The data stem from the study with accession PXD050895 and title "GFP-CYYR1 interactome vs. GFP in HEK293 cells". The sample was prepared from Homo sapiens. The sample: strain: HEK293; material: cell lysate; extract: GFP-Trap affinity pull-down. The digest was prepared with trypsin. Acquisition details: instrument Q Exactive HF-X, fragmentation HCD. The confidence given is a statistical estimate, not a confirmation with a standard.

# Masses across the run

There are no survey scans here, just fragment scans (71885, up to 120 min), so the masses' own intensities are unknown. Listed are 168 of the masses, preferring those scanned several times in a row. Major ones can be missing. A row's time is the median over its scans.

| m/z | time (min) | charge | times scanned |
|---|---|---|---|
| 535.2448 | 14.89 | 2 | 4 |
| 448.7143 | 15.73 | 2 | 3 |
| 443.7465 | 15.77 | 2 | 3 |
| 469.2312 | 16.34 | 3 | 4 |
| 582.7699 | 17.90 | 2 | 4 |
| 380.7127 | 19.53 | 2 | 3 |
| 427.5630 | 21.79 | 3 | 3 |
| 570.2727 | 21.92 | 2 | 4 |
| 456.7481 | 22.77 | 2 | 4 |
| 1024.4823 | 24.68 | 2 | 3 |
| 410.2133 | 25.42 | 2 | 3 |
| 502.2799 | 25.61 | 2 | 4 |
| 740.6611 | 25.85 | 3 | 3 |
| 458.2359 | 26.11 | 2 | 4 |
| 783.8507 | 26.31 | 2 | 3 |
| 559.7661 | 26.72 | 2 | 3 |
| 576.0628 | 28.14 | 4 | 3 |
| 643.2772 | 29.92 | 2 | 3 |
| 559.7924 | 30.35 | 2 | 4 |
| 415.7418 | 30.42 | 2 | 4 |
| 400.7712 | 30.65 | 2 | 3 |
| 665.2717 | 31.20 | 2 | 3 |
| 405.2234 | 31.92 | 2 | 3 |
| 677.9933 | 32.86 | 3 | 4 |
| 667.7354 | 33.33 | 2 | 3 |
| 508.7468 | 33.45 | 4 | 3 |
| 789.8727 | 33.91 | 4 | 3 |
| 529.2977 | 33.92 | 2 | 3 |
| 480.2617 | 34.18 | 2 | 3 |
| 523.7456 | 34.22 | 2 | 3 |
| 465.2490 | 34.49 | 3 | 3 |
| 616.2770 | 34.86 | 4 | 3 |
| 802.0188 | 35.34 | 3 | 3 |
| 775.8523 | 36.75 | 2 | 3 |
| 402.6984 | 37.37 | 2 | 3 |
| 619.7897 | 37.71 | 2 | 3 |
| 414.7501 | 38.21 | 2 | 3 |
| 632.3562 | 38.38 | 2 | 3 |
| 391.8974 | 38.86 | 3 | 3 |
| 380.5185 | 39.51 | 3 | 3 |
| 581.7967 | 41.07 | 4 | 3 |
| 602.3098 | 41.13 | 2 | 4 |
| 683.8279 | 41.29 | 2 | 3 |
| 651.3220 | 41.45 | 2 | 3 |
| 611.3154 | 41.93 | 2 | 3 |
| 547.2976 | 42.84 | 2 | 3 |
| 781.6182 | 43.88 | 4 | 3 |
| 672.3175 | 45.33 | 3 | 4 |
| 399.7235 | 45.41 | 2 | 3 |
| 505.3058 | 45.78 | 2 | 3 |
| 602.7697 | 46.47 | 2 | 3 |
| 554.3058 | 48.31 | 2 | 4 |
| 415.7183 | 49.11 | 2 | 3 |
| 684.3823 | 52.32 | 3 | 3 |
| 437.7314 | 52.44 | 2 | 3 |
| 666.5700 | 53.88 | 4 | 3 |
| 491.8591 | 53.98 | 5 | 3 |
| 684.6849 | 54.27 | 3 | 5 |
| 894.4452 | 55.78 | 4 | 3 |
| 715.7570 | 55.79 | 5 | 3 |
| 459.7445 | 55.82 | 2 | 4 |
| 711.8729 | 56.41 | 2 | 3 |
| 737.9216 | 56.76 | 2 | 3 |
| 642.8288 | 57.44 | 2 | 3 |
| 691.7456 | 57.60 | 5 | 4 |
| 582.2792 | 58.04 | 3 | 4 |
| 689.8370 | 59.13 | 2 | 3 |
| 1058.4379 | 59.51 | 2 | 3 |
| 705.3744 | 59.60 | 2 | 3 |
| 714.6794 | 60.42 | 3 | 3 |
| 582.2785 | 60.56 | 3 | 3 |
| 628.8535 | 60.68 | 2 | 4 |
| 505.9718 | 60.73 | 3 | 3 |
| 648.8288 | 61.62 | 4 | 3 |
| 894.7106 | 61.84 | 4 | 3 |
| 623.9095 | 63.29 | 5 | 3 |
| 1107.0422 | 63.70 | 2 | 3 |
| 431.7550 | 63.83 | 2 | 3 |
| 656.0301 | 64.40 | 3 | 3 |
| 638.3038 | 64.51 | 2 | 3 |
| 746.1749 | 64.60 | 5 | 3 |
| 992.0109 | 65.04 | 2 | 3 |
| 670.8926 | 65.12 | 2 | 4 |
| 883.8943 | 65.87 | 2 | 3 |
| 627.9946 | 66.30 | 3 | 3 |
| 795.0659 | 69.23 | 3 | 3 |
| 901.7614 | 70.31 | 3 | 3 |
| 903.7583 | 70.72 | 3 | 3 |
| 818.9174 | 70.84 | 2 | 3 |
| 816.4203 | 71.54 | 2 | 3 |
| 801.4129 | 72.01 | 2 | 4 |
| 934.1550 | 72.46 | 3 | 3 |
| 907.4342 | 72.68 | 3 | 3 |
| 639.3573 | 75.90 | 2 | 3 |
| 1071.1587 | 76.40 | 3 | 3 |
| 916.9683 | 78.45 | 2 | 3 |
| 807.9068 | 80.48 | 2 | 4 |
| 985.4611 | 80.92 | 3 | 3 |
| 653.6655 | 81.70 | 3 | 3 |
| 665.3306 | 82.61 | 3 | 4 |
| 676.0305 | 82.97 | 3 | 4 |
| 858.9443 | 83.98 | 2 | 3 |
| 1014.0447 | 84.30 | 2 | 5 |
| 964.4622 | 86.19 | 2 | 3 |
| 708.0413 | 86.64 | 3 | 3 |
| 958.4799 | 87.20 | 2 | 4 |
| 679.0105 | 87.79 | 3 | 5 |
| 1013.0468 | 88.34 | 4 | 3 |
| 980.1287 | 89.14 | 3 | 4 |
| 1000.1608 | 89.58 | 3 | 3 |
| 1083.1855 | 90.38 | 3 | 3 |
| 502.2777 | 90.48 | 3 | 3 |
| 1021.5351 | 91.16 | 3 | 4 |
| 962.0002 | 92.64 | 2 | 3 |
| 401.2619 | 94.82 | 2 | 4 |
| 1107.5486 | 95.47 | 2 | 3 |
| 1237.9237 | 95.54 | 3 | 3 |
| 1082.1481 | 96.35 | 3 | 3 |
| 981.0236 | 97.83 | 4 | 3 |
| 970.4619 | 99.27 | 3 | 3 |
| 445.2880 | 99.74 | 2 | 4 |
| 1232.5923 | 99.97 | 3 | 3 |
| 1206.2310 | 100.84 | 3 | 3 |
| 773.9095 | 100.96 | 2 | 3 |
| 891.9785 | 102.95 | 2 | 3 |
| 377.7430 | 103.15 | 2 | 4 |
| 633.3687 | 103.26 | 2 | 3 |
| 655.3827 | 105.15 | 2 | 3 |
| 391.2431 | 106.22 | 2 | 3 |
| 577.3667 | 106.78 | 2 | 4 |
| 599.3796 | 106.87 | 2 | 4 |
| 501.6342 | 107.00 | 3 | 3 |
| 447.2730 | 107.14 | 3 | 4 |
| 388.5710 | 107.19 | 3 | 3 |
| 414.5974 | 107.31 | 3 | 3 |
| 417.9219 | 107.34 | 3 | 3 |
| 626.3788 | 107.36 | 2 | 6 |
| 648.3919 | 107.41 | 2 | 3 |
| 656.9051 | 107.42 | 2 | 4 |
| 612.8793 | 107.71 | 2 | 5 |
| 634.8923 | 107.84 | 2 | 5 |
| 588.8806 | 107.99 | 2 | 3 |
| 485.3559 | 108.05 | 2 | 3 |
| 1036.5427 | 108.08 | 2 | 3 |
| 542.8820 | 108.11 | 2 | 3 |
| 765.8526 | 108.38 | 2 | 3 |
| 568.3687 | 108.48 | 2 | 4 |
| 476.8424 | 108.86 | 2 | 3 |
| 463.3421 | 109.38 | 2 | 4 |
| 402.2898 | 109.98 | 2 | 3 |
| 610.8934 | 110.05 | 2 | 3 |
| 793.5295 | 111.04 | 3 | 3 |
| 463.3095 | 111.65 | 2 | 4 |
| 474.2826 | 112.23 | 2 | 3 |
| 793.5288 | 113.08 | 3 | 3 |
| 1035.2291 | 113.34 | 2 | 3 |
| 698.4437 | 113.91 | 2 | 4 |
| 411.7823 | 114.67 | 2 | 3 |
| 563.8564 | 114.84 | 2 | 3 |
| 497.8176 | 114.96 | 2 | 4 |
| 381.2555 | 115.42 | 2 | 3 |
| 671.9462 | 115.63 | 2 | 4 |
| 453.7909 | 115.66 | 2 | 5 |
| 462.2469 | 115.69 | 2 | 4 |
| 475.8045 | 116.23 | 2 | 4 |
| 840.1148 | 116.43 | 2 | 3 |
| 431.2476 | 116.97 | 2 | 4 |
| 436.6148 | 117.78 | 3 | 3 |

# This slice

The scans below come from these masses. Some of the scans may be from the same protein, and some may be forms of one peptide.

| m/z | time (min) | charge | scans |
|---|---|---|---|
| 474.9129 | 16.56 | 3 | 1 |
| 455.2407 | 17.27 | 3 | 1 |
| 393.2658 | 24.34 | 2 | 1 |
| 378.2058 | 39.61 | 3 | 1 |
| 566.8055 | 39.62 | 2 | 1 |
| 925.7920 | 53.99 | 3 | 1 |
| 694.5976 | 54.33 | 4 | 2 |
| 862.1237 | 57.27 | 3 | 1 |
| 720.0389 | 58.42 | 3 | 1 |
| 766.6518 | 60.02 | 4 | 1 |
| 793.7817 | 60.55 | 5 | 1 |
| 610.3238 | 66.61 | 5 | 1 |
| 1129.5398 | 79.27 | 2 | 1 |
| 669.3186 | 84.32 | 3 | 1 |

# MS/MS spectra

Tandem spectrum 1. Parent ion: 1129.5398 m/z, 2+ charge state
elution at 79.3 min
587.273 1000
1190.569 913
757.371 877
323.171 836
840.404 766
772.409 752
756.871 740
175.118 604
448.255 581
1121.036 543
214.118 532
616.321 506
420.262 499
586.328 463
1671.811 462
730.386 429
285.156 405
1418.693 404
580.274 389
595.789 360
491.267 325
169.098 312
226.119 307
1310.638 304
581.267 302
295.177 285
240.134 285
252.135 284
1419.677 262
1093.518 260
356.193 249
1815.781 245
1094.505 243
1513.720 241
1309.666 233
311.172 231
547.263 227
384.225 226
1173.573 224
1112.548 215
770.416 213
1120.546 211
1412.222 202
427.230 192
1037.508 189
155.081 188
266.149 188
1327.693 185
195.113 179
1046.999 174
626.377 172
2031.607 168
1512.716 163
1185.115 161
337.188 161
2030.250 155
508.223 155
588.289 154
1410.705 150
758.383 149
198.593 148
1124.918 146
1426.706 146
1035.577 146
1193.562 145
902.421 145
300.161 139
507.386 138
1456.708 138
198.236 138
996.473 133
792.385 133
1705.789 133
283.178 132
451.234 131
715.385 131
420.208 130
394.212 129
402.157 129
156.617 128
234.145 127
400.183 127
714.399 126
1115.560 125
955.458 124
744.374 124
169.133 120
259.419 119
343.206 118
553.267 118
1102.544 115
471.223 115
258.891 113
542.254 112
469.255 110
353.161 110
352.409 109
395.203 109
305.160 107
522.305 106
Fragment ions: 169.098 is b2-H2O+, 175.118 is y1+, 305.160 is y2-NH3+, 343.206 is b3+, 522.305 is y4+, 587.273 is b5+, 840.404 is y7+, 1120.546 is parent-H2O++, 1121.036 is parent-NH3++, 1418.693 is b13+, 1671.811 is y15+
Best hit: SVREDGVFNISVDNTCSLFR (confidence 0.90)
Source protein: GMP synthase [glutamine-hydrolyzing] (GMPS, P49915)

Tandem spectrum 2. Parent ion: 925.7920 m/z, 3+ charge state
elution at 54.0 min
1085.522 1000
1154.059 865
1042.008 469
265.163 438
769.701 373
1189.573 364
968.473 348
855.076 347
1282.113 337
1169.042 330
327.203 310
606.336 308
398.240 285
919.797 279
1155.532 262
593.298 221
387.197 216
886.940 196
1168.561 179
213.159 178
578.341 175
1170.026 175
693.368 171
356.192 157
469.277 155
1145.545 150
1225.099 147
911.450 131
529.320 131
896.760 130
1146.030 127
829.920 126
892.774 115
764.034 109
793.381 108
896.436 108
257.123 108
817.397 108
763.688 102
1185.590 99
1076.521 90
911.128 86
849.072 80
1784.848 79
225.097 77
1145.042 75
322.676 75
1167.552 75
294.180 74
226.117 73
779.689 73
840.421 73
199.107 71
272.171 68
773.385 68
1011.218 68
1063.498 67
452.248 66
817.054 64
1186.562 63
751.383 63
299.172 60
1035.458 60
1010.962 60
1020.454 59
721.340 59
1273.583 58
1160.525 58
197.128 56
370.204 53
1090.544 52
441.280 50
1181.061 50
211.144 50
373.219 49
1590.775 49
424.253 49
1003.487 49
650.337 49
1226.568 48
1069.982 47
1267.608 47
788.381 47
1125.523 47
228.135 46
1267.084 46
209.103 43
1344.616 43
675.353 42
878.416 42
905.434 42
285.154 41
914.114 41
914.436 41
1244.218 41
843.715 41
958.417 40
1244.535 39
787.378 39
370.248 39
Fragment ions: 199.107 is int(TP), 209.103 is int(AH), 211.144 is int(LP), 213.159 is b2+, 225.097 is int(HS), 228.135 is int(IN), 257.123 is int(NAA), 265.163 is y4++, 272.171 is y2+, 299.172 is int(INA), 322.676 is y5++, 327.203 is b3+, 356.192 is y3-NH3+, 373.219 is y3+, 387.197 is y6++, 398.240 is b4+, 441.280 is a5+, 452.248 is b5-NH3+, 469.277 is b5+, 529.320 is y4+, 578.341 is a6+, 593.298 is y10++, 606.336 is b6+, 675.353 is b7-H2O+, 693.368 is b7+, 773.385 is y6+, 787.378 is b15-NH3++, 829.920 is y15++, 855.076 is y23+++, 886.940 is y16++, 892.774 is y24+++, 919.797 is parent-H2O+++, 958.417 is y8-NH3+, 968.473 is y17++, 1003.487 is b9+, 1042.008 is y18++, 1076.521 is y19-H2O++, 1085.522 is y19++, 1145.042 is y20-H2O++, 1145.545 is y20-NH3++, 1154.059 is y20++, 1168.561 is y10-NH3+, 1181.061 is y21-NH3++, 1185.590 is y10+, 1189.573 is y21++, 1225.099 is y22++, 1273.583 is y23-NH3++, 1282.113 is y23++, 1590.775 is b15+
Best hit: VINAAHSFYNGTTTLPISDEDRTPR (confidence 0.99)
Source protein: GMP synthase [glutamine-hydrolyzing] (GMPS, P49915)

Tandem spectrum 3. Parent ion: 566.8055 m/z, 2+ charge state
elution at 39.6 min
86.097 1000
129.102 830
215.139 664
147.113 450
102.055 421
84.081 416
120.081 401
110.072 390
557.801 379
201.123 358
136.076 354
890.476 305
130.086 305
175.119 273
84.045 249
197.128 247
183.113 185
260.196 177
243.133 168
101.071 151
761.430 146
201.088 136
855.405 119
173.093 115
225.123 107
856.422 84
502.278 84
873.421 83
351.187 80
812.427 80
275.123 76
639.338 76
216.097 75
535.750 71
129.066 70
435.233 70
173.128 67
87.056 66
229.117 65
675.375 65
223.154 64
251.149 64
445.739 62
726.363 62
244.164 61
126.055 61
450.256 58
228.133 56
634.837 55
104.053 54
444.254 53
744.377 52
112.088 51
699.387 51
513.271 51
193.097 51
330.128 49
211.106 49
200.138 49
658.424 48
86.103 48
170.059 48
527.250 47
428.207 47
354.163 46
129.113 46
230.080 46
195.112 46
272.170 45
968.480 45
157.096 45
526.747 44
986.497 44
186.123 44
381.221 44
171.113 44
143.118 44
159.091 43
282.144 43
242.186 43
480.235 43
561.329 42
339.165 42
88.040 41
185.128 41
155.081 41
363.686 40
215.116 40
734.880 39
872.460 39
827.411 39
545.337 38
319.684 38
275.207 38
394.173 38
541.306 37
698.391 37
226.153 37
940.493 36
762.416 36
Fragment ions: 84.045 is imm E-H2O, 84.081 is imm K-NH3, 86.097 is imm L/I, 102.055 is a1+, 112.088 is imm R-NH3, 129.102 is y1-H2O+, 129.113 is imm R, 130.086 is y1-NH3+, 147.113 is y1+, 215.139 is a2+, 225.123 is b2-H2O+, 242.186 is y2-H2O+, 243.133 is b2+, 260.196 is y2+, 354.163 is b3-H2O+, 363.686 is b6-H2O++, 381.221 is y6++, 428.207 is b7-H2O++, 445.739 is y7++, 502.278 is y8++, 545.337 is y4+, 557.801 is parent-H2O++, 658.424 is y5+, 726.363 is b6-H2O+, 744.377 is b6+, 761.430 is y6+, 855.405 is b7-H2O+, 872.460 is y7-H2O+, 873.421 is b7+, 890.476 is y7+, 968.480 is b8-H2O+, 986.497 is b8+
Best hit: ELECIREIK (confidence 0.99)
Source protein: GMP synthase [glutamine-hydrolyzing] (GMPS, P49915)

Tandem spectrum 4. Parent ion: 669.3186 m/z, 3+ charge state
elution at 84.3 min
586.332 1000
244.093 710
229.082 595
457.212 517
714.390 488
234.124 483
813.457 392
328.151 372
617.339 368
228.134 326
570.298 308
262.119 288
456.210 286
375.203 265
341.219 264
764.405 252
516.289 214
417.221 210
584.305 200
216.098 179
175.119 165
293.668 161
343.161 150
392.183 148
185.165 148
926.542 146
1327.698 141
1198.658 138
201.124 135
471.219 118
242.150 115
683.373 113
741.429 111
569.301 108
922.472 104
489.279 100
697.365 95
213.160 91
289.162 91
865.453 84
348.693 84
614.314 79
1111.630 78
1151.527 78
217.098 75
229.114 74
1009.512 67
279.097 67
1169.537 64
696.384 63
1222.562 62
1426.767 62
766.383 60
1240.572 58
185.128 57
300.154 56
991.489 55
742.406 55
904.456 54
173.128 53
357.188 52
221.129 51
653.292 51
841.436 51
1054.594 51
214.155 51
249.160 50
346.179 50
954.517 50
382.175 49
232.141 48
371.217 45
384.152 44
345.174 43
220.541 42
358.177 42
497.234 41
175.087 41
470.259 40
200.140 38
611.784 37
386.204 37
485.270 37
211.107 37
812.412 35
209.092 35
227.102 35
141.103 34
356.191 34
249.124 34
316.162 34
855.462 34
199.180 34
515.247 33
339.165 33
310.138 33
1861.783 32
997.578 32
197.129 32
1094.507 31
Fragment ions: 175.119 is y1+, 234.124 is a2+, 242.150 is int(IAG), 262.119 is b2+, 289.162 is y2+, 300.154 is int(DIA), 357.188 is b3-H2O+, 358.177 is b3-NH3+, 375.203 is b3+, 392.183 is int(LYD), 417.221 is y3+, 516.289 is y4+, 611.784 is y12-H2O++, 617.339 is y5+, 653.292 is b5+, 764.405 is y6+, 766.383 is b6+, 865.453 is y7+, 904.456 is y8-H2O+, 922.472 is y8+, 991.489 is y9-H2O+, 1009.512 is y9+, 1094.507 is y10-H2O+, 1151.527 is y11-H2O+, 1169.537 is y11+, 1222.562 is y12-H2O+, 1240.572 is y12+
Best hit: NFLYDIAGCSGTFTVQNR (confidence 0.99)
Source protein: GMP synthase [glutamine-hydrolyzing] (GMPS, P49915)

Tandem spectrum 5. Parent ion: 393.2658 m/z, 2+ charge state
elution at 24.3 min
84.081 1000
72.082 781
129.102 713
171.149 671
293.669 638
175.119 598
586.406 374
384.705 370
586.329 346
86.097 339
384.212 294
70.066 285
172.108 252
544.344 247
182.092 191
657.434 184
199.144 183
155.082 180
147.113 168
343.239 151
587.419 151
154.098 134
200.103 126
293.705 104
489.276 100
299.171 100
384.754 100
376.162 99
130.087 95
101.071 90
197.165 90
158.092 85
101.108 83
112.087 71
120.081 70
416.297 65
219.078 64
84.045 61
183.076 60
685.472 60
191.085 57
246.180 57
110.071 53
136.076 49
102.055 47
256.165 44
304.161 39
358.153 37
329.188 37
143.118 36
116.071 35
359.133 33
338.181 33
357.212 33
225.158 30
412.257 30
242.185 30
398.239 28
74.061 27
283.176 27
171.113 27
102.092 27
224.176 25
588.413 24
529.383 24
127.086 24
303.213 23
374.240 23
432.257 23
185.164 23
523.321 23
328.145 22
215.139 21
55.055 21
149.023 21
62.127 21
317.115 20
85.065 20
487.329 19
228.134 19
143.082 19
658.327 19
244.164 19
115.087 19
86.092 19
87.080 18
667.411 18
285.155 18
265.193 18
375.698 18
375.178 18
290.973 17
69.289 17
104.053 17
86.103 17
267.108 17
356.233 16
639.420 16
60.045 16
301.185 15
Fragment ions: 72.082 is imm V, 84.045 is imm Q-NH3, 84.081 is imm K-NH3, 86.097 is imm L/I, 101.071 is imm Q, 101.108 is a1+, 129.102 is y1-H2O+, 130.087 is y1-NH3+, 147.113 is y1+, 224.176 is b2-H2O+, 225.158 is b2-NH3+, 242.185 is b2+, 244.164 is y4++, 246.180 is y2+, 299.171 is int(GIQ), 357.212 is y3-NH3+, 374.240 is y3+, 384.754 is parent-NH3++, 398.239 is int(GIQV), 412.257 is int(LGIQ), 487.329 is y4+, 523.321 is b5-NH3+, 544.344 is y5+, 639.420 is b6+, 657.434 is y6+
Best hit: KLGIQVK (confidence 0.98)
Source protein: GMP synthase [glutamine-hydrolyzing] (GMPS, P49915) (or a close relative)
Another precursor seems to contribute: VVGIIKR (2+), giving 175.119 is y1+, 199.144 is b2+, 256.165 is b3+, 303.213 is y2+, 416.297 is y3+, 529.383 is y4+, 586.406 is y5+, 685.472 is y6+

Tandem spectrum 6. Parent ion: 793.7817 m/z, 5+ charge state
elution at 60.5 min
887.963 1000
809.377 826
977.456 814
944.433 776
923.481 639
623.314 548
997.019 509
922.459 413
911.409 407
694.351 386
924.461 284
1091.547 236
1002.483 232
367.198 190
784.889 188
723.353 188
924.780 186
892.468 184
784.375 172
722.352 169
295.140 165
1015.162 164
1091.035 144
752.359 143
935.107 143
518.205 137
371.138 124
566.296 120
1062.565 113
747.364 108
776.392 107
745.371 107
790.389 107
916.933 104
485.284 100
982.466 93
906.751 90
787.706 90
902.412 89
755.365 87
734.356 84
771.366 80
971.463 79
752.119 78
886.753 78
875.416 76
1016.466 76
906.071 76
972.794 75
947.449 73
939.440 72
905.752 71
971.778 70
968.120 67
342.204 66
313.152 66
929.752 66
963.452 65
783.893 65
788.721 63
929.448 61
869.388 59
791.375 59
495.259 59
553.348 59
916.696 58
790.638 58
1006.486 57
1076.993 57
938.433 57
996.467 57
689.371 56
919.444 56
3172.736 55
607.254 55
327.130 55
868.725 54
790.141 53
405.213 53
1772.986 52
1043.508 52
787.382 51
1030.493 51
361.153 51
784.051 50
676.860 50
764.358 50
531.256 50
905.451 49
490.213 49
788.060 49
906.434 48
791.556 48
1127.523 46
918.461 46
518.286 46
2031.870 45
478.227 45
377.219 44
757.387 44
Fragment ions: 342.204 is int(ILD), 367.198 is y3+, 478.227 is y4-NH3+, 495.259 is y4+, 518.286 is y10++, 566.296 is y5+, 623.314 is y6+, 694.351 is y7+, 771.366 is b22+++, 790.389 is parent-NH3^5, 791.375 is y8-H2O+, 809.377 is y8+, 868.725 is b24+++, 905.451 is y9-NH3+, 911.409 is b26+++, 922.459 is y9+, 944.433 is b9+, 977.456 is b28+++, 1015.162 is b29+++
Best hit: (ac)-ALCNGDSKLENAGGDLKDGHHHYEGAVVILDAGAQYGK (confidence 0.90)
Source protein: GMP synthase [glutamine-hydrolyzing] (GMPS, P49915)

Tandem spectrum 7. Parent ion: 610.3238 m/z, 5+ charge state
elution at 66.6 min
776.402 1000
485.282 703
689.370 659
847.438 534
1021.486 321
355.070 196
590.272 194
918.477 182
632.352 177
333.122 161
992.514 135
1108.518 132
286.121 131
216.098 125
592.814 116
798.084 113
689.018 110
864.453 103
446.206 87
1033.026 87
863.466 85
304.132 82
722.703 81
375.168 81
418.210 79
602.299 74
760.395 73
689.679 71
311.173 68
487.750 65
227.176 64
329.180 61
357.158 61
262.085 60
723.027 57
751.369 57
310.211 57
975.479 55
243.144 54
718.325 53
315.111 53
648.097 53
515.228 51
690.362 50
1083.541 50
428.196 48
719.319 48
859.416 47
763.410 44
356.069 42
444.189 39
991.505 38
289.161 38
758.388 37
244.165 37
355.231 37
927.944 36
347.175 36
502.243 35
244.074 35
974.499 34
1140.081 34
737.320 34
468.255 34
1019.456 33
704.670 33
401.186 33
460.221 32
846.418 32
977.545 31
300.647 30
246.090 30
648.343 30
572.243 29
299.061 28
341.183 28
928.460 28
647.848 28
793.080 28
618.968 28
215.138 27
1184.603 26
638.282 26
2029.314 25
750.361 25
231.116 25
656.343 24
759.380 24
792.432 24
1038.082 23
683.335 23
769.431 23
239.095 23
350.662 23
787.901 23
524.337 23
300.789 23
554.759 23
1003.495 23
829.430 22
Fragment ions: 311.173 is b3-H2O+, 329.180 is b3+, 350.662 is y6-H2O++, 460.221 is b4+, 487.750 is y8++, 590.272 is y5+, 592.814 is y10++, 618.968 is y15+++, 656.343 is b6+, 689.018 is y17+++, 718.325 is y6+, 722.703 is y18+++, 760.395 is y19+++, 769.431 is b7+, 798.084 is y20+++, 846.418 is y7+, 859.416 is y14++, 863.466 is y22+++, 927.944 is y15++, 974.499 is y8+, 975.479 is y16-H2O++, 1033.026 is y17++, 1083.541 is y18++, 1140.081 is y19++, 1184.603 is y10+
Best hit: ISQMPVILTPLHFDRDPLQKQPSCQR (confidence 0.99)
Source protein: GMP synthase [glutamine-hydrolyzing] (GMPS, P49915)

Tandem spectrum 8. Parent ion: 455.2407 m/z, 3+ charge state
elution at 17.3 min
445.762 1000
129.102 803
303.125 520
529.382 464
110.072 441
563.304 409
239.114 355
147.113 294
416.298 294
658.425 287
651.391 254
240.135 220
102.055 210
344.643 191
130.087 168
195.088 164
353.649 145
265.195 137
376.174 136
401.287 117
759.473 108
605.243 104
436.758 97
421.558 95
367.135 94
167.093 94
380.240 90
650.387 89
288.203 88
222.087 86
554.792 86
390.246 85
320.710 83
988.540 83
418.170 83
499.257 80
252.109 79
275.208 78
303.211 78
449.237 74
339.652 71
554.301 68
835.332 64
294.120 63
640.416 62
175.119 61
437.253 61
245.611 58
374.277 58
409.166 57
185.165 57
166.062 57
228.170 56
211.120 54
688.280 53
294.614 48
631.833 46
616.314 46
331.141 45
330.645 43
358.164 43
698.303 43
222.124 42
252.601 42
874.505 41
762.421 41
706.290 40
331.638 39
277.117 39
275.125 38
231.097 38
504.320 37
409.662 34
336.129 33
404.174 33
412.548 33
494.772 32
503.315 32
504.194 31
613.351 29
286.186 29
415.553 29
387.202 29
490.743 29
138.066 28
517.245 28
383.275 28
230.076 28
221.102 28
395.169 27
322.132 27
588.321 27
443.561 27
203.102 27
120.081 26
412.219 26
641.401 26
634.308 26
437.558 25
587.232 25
Fragment ions: 102.055 is imm E, 110.072 is imm H, 129.102 is y1-H2O+, 130.087 is y1-NH3+, 147.113 is y1+, 203.102 is int(TE-CO), 211.120 is a2+, 221.102 is b2-H2O+, 230.076 is int(ND), 231.097 is int(TE), 239.114 is b2+, 245.611 is b4++, 252.109 is int(HN), 265.195 is y4++, 275.125 is int(HH), 286.186 is y2-NH3+, 294.120 is b5-H2O++, 294.614 is b5-NH3++, 303.125 is b5++, 303.211 is y2+, 320.710 is y5-H2O++, 344.643 is b6-H2O++, 353.649 is b6++, 358.164 is b3-H2O+, 367.135 is int(HND), 376.174 is b3+, 380.240 is y6++, 383.275 is int(LIR), 409.166 is b7-H2O++, 416.298 is y3+, 418.170 is b7++, 421.558 is y10+++, 449.237 is parent-H2O+++, 494.772 is y8++, 504.194 is int(HHND), 529.382 is y4+, 554.301 is y9-H2O++, 554.792 is y9-NH3++, 563.304 is y9++, 587.232 is b5-H2O+, 605.243 is b5+, 631.833 is y10++, 640.416 is y5-H2O+, 641.401 is y5-NH3+, 658.425 is y5+, 688.280 is b6-H2O+, 706.290 is b6+, 759.473 is y6+, 835.332 is b7+, 874.505 is y7+, 988.540 is y8+
Best hit: THHNDTELIRK (confidence 0.99)
Source protein: GMP synthase [glutamine-hydrolyzing] (GMPS, P49915)

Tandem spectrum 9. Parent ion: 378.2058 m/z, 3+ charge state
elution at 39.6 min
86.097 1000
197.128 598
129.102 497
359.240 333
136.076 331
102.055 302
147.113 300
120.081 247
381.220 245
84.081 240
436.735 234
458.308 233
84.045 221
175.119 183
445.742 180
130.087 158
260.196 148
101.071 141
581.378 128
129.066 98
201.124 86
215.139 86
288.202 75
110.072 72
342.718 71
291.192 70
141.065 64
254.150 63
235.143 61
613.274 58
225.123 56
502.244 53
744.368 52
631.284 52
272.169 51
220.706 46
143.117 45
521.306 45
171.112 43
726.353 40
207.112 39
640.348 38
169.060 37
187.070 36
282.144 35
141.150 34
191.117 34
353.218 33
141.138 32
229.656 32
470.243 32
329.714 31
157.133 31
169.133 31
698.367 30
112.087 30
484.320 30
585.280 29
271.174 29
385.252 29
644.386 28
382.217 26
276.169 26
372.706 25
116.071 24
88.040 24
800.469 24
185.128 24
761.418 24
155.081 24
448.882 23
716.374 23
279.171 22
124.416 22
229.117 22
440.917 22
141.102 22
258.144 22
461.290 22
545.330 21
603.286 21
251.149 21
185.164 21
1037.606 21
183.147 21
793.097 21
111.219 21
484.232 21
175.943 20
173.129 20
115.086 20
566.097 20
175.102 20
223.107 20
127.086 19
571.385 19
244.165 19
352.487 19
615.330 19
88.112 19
The same neutral mass as scan 3, in a different charge state and at about the same time. The peaks in common include that scan's b6+, y1+, y2+, y6++ and y7++.
Fragment ions: 84.045 is imm E-H2O, 84.081 is imm K-NH3, 86.097 is imm L/I, 102.055 is a1+, 112.087 is imm R-NH3, 129.102 is y1-H2O+, 130.087 is y1-NH3+, 147.113 is y1+, 215.139 is a2+, 225.123 is b2-H2O+, 260.196 is y2+, 329.714 is y5++, 372.706 is y6-NH3++, 381.220 is y6++, 436.735 is y7-H2O++, 445.742 is y7++, 502.244 is int(ECIR), 716.374 is a6+, 726.353 is b6-H2O+, 744.368 is b6+
Best hit: ELECIREIK (confidence 0.98)
Source protein: GMP synthase [glutamine-hydrolyzing] (GMPS, P49915)

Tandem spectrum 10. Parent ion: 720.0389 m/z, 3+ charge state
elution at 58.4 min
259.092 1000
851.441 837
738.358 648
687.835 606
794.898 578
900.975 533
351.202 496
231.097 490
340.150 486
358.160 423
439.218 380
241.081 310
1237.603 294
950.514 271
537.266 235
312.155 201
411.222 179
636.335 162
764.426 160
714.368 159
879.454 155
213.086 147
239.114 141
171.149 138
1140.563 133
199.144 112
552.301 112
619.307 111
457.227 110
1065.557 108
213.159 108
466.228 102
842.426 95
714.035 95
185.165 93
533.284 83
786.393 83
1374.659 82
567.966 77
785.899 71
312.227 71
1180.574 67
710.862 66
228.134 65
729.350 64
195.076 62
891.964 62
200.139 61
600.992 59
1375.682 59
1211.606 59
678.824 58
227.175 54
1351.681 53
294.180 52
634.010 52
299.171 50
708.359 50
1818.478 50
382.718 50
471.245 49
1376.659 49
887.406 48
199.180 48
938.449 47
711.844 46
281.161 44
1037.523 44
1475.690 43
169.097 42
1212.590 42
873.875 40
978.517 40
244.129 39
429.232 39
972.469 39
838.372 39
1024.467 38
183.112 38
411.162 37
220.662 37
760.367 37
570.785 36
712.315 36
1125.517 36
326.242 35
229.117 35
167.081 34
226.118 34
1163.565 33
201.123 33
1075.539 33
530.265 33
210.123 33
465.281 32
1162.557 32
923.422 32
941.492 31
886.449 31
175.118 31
Fragment ions: 171.149 is int(VV-CO), 185.165 is int(VL-CO), 199.144 is int(VV), 199.180 is int(LL-CO), 201.123 is int(EV-CO), 213.159 is int(VL), 227.175 is int(LL), 229.117 is int(EV), 231.097 is a2+, 239.114 is int(TH), 241.081 is b2-H2O+, 244.129 is int(DK), 259.092 is b2+, 294.180 is y2+, 312.227 is int(VVL), 326.242 is int(VLL), 340.150 is b3-H2O+, 351.202 is y3+, 358.160 is b3+, 382.718 is y7++, 411.162 is int(THGD), 429.232 is a4+, 439.218 is b4-H2O+, 457.227 is b4+, 465.281 is int(LLTH), 466.228 is y4+, 533.284 is y10++, 537.266 is y5+, 552.301 is b5-H2O+, 619.307 is y12++, 634.010 is y18+++, 636.335 is y6+, 678.824 is y13-H2O++, 687.835 is y13++, 714.035 is parent-H2O+++, 714.368 is parent-NH3+++, 729.350 is y14-H2O++, 738.358 is y14++, 764.426 is y7+, 785.899 is y15-H2O++, 786.393 is y15-NH3++, 794.898 is y15++, 851.441 is y16++, 879.454 is y8+, 891.964 is y17-H2O++, 900.975 is y17++, 950.514 is y18++, 978.517 is b9+, 1065.557 is y10+, 1075.539 is b10-H2O+, 1163.565 is y11-NH3+, 1180.574 is b11+, 1237.603 is y12+, 1374.659 is y13+, 1376.659 is b13-H2O+
Best hit: EEVVLLTHGDSVDKVADGFK (confidence 0.99)
Source protein: GMP synthase [glutamine-hydrolyzing] (GMPS, P49915)

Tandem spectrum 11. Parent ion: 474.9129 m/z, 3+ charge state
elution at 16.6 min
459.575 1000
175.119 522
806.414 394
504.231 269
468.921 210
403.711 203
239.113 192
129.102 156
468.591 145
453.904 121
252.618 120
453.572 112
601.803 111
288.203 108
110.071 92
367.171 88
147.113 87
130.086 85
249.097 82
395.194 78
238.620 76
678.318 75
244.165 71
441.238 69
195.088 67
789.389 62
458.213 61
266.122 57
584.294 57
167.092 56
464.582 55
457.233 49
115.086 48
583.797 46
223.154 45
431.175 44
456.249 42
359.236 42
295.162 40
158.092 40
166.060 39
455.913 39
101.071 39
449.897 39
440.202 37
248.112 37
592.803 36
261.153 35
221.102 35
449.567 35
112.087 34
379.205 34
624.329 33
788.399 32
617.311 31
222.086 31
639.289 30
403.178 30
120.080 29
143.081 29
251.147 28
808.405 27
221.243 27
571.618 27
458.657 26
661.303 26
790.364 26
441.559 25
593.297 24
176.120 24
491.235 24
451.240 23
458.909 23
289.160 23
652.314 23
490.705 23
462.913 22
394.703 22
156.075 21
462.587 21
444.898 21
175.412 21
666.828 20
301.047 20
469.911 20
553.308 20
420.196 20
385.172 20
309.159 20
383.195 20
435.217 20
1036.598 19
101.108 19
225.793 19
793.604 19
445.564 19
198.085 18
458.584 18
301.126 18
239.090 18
Fragment ions: 101.071 is imm Q, 101.108 is imm K, 110.071 is imm H, 112.087 is imm R-NH3, 129.102 is y1-H2O+, 130.086 is y1-NH3+, 147.113 is y1+, 221.102 is b2-H2O+, 239.113 is b2+, 252.618 is b4++, 261.153 is y2+, 309.159 is b5++, 367.171 is b3+, 379.205 is int(QHI), 394.703 is y6-H2O++, 395.194 is y6-NH3++, 403.711 is y6++, 451.240 is y7-H2O++, 504.231 is b4+, 583.797 is y9-H2O++, 584.294 is y9-NH3++, 592.803 is y9++, 617.311 is b5+, 788.399 is y6-H2O+, 789.389 is y6-NH3+, 806.414 is y6+
Best hit: THQHIPYRENK (confidence 0.99)
Source protein: Casein kinase I isoform delta (CSNK1D, P48730) (or a close relative)

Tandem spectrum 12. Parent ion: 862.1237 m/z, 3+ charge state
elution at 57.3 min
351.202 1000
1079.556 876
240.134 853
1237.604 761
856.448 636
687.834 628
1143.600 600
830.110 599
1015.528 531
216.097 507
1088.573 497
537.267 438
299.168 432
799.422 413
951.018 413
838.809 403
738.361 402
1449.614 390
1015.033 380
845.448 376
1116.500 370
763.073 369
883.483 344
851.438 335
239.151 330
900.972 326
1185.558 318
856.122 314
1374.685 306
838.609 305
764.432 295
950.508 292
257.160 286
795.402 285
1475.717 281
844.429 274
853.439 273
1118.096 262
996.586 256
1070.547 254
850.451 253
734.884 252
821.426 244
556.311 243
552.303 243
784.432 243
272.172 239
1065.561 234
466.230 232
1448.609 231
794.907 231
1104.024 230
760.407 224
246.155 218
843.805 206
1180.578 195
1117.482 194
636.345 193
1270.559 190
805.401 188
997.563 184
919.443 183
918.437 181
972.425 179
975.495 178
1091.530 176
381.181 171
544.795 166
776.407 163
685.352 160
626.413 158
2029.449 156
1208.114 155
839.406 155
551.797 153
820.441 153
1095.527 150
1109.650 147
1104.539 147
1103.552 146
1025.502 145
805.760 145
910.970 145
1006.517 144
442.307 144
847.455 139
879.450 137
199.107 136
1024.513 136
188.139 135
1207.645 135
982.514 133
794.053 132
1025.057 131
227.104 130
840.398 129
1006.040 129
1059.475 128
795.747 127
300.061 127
Compared with scan 10, the neutral mass is about 426.25 Da heavier. Recurring here: scan 10's y12+, y13+, y13++, y14++, y15++, y16++, y17++ and y18++. Moved by the same mass: that scan's b2+ to 685.352 (b6+ here), b3+ to 784.432 (b7+ here), b4+ to 883.483 (b8+ here).
Fragment ions: 257.160 is int(QK), 299.168 is b3+, 351.202 is y3+, 466.230 is y4+, 537.267 is y5+, 556.311 is b5+, 636.345 is y6+, 685.352 is b6+, 687.834 is y13++, 738.361 is y14++, 760.407 is b14++, 764.432 is y7+, 784.432 is b7+, 794.907 is y15++, 795.402 is b15-NH3++, 851.438 is y16++, 856.122 is parent-H2O+++, 856.448 is parent-NH3+++, 879.450 is y8+, 883.483 is b8+, 900.972 is y17++, 910.970 is b17++, 950.508 is y18++, 951.018 is y18++ iso1, 996.586 is b9+, 1006.040 is y19-H2O++, 1006.517 is y19-NH3++, 1015.033 is y19++, 1015.528 is y19++ iso1, 1065.561 is y10+, 1070.547 is y20-H2O++, 1079.556 is y20++, 1109.650 is b10+, 1143.600 is y21++, 1180.578 is y11+, 1207.645 is y22++, 1237.604 is y12+, 1374.685 is y13+, 1475.717 is y14+
Best hit: GLQKEEVVLLTHGDSVDKVADGFK (confidence 0.99)
Source protein: GMP synthase [glutamine-hydrolyzing] (GMPS, P49915)

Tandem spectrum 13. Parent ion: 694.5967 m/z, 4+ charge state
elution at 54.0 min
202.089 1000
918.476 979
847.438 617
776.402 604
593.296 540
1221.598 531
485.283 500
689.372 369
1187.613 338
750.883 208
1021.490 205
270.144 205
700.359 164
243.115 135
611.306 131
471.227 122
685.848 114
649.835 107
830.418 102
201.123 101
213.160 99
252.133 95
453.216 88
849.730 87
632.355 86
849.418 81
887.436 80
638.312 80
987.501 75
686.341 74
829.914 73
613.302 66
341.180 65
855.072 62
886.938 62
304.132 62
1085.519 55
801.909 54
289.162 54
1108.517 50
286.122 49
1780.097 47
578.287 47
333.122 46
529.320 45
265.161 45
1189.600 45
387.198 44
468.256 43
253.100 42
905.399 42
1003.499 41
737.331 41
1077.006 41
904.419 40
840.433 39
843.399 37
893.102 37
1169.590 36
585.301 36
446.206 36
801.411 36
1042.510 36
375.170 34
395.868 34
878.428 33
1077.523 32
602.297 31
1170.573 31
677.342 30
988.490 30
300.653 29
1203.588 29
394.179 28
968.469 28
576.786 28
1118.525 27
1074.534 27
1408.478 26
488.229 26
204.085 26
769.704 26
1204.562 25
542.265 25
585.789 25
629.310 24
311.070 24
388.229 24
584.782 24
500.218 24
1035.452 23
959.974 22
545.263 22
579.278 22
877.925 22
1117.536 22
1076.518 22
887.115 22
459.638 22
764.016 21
Same neutral mass as scan 2, at another charge and at about the same time. Shared peaks include that scan's y4++, y6++, y10++, y15++, y16++, y17++, y19++ and y23+++.
Fragment ions: 213.160 is b2+, 265.161 is y4++, 387.198 is y6++, 395.868 is y10+++, 488.229 is y8++, 529.320 is y4+, 579.278 is b11-NH3++, 584.782 is y10-NH3++, 593.296 is y10++, 629.310 is b12-H2O++, 638.312 is b12++, 649.835 is y11++, 700.359 is y12++, 750.883 is y13++, 769.704 is y20+++, 801.411 is y14++, 801.909 is y14++ iso1, 829.914 is y15++, 830.418 is y15++ iso1, 840.433 is b8+, 855.072 is y23+++, 877.925 is y16-H2O++, 878.428 is y16-NH3++, 886.938 is y16++, 887.436 is y16++ iso1, 968.469 is y17++, 1003.499 is b9+, 1076.518 is y19-H2O++, 1077.006 is y19-NH3++, 1085.519 is y19++, 1117.536 is b10+
Best hit: VINAAHSFYNGTTTLPISDEDRTPR (confidence 0.99)
Source protein: GMP synthase [glutamine-hydrolyzing] (GMPS, P49915)

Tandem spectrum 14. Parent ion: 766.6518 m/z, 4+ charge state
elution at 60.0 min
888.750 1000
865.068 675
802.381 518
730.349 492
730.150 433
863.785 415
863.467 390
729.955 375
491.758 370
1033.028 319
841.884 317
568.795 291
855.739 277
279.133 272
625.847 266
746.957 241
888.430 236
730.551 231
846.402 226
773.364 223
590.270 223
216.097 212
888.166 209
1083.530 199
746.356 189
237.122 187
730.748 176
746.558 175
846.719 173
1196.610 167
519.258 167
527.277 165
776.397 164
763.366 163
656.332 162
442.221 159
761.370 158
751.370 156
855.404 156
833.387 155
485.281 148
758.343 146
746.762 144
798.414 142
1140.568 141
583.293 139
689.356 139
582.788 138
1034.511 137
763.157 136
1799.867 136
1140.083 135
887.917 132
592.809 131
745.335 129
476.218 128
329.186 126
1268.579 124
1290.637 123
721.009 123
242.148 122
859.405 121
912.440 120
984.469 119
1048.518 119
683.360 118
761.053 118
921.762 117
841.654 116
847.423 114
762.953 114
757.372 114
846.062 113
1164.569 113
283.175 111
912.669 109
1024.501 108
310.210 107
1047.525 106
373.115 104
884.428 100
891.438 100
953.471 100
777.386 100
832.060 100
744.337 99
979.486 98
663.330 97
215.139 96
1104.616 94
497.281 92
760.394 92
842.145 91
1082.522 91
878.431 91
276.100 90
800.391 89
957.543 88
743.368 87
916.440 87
Relative to scan 7, the neutral mass is about 16.00 Da heavier. Shared peaks include scan 7's b3+, y5+, y10++, y17++, y18++, y19++, y19+++ and y22+++. Shifted by that mass: scan 7's b4+ to 476.218.
Fragment ions: 329.186 is b3+, 476.218 is b4+, 590.270 is y5+, 592.809 is y10++, 760.394 is y19+++, 777.386 is y13-NH3++, 863.467 is y22+++, 1024.501 is y17-NH3++, 1033.028 is y17++, 1083.530 is y18++, 1140.083 is y19++, 1196.610 is y20++
Best hit: ISQM(ox)PVILTPLHFDRDPLQKQPSCQR (confidence 0.90)
Source protein: GMP synthase [glutamine-hydrolyzing] (GMPS, P49915)

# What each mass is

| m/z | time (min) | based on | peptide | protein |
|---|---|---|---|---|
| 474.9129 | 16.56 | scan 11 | THQHIPYRENK | CSNK1D (or a close relative) |
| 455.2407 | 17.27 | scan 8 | THHNDTELIRK | GMPS |
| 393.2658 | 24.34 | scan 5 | KLGIQVK | GMPS (or a close relative) |
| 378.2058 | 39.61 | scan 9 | ELECIREIK | GMPS |
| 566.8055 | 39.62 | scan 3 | ELECIREIK | GMPS |
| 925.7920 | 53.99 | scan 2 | VINAAHSFYNGTTTLPISDEDRTPR | GMPS |
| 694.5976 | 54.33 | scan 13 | VINAAHSFYNGTTTLPISDEDRTPR | GMPS |
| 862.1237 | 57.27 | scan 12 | GLQKEEVVLLTHGDSVDKVADGFK | GMPS |
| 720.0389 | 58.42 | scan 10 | EEVVLLTHGDSVDKVADGFK | GMPS |
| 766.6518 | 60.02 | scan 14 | ISQM(ox)PVILTPLHFDRDPLQKQPSCQR | GMPS |
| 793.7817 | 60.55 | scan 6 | (ac)-ALCNGDSKLENAGGDLKDGHHHYEGAVVILDAGAQYGK | GMPS |
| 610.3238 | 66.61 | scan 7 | ISQMPVILTPLHFDRDPLQKQPSCQR | GMPS |
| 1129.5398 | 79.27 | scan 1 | SVREDGVFNISVDNTCSLFR | GMPS |
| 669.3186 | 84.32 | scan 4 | NFLYDIAGCSGTFTVQNR | GMPS |

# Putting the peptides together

- Scans 1, 2, 3, 4, 5, 6, 7, 8, 9, 10, 12, 13 and 14: 10 peptides of GMP synthase [glutamine-hydrolyzing] (GMPS, P49915). These scans cover residues 2-39, 122-165, 205-231, 289-320, 390-400 and 608-633 of its 693 residues. 1 of the peptides could also come from a close relative.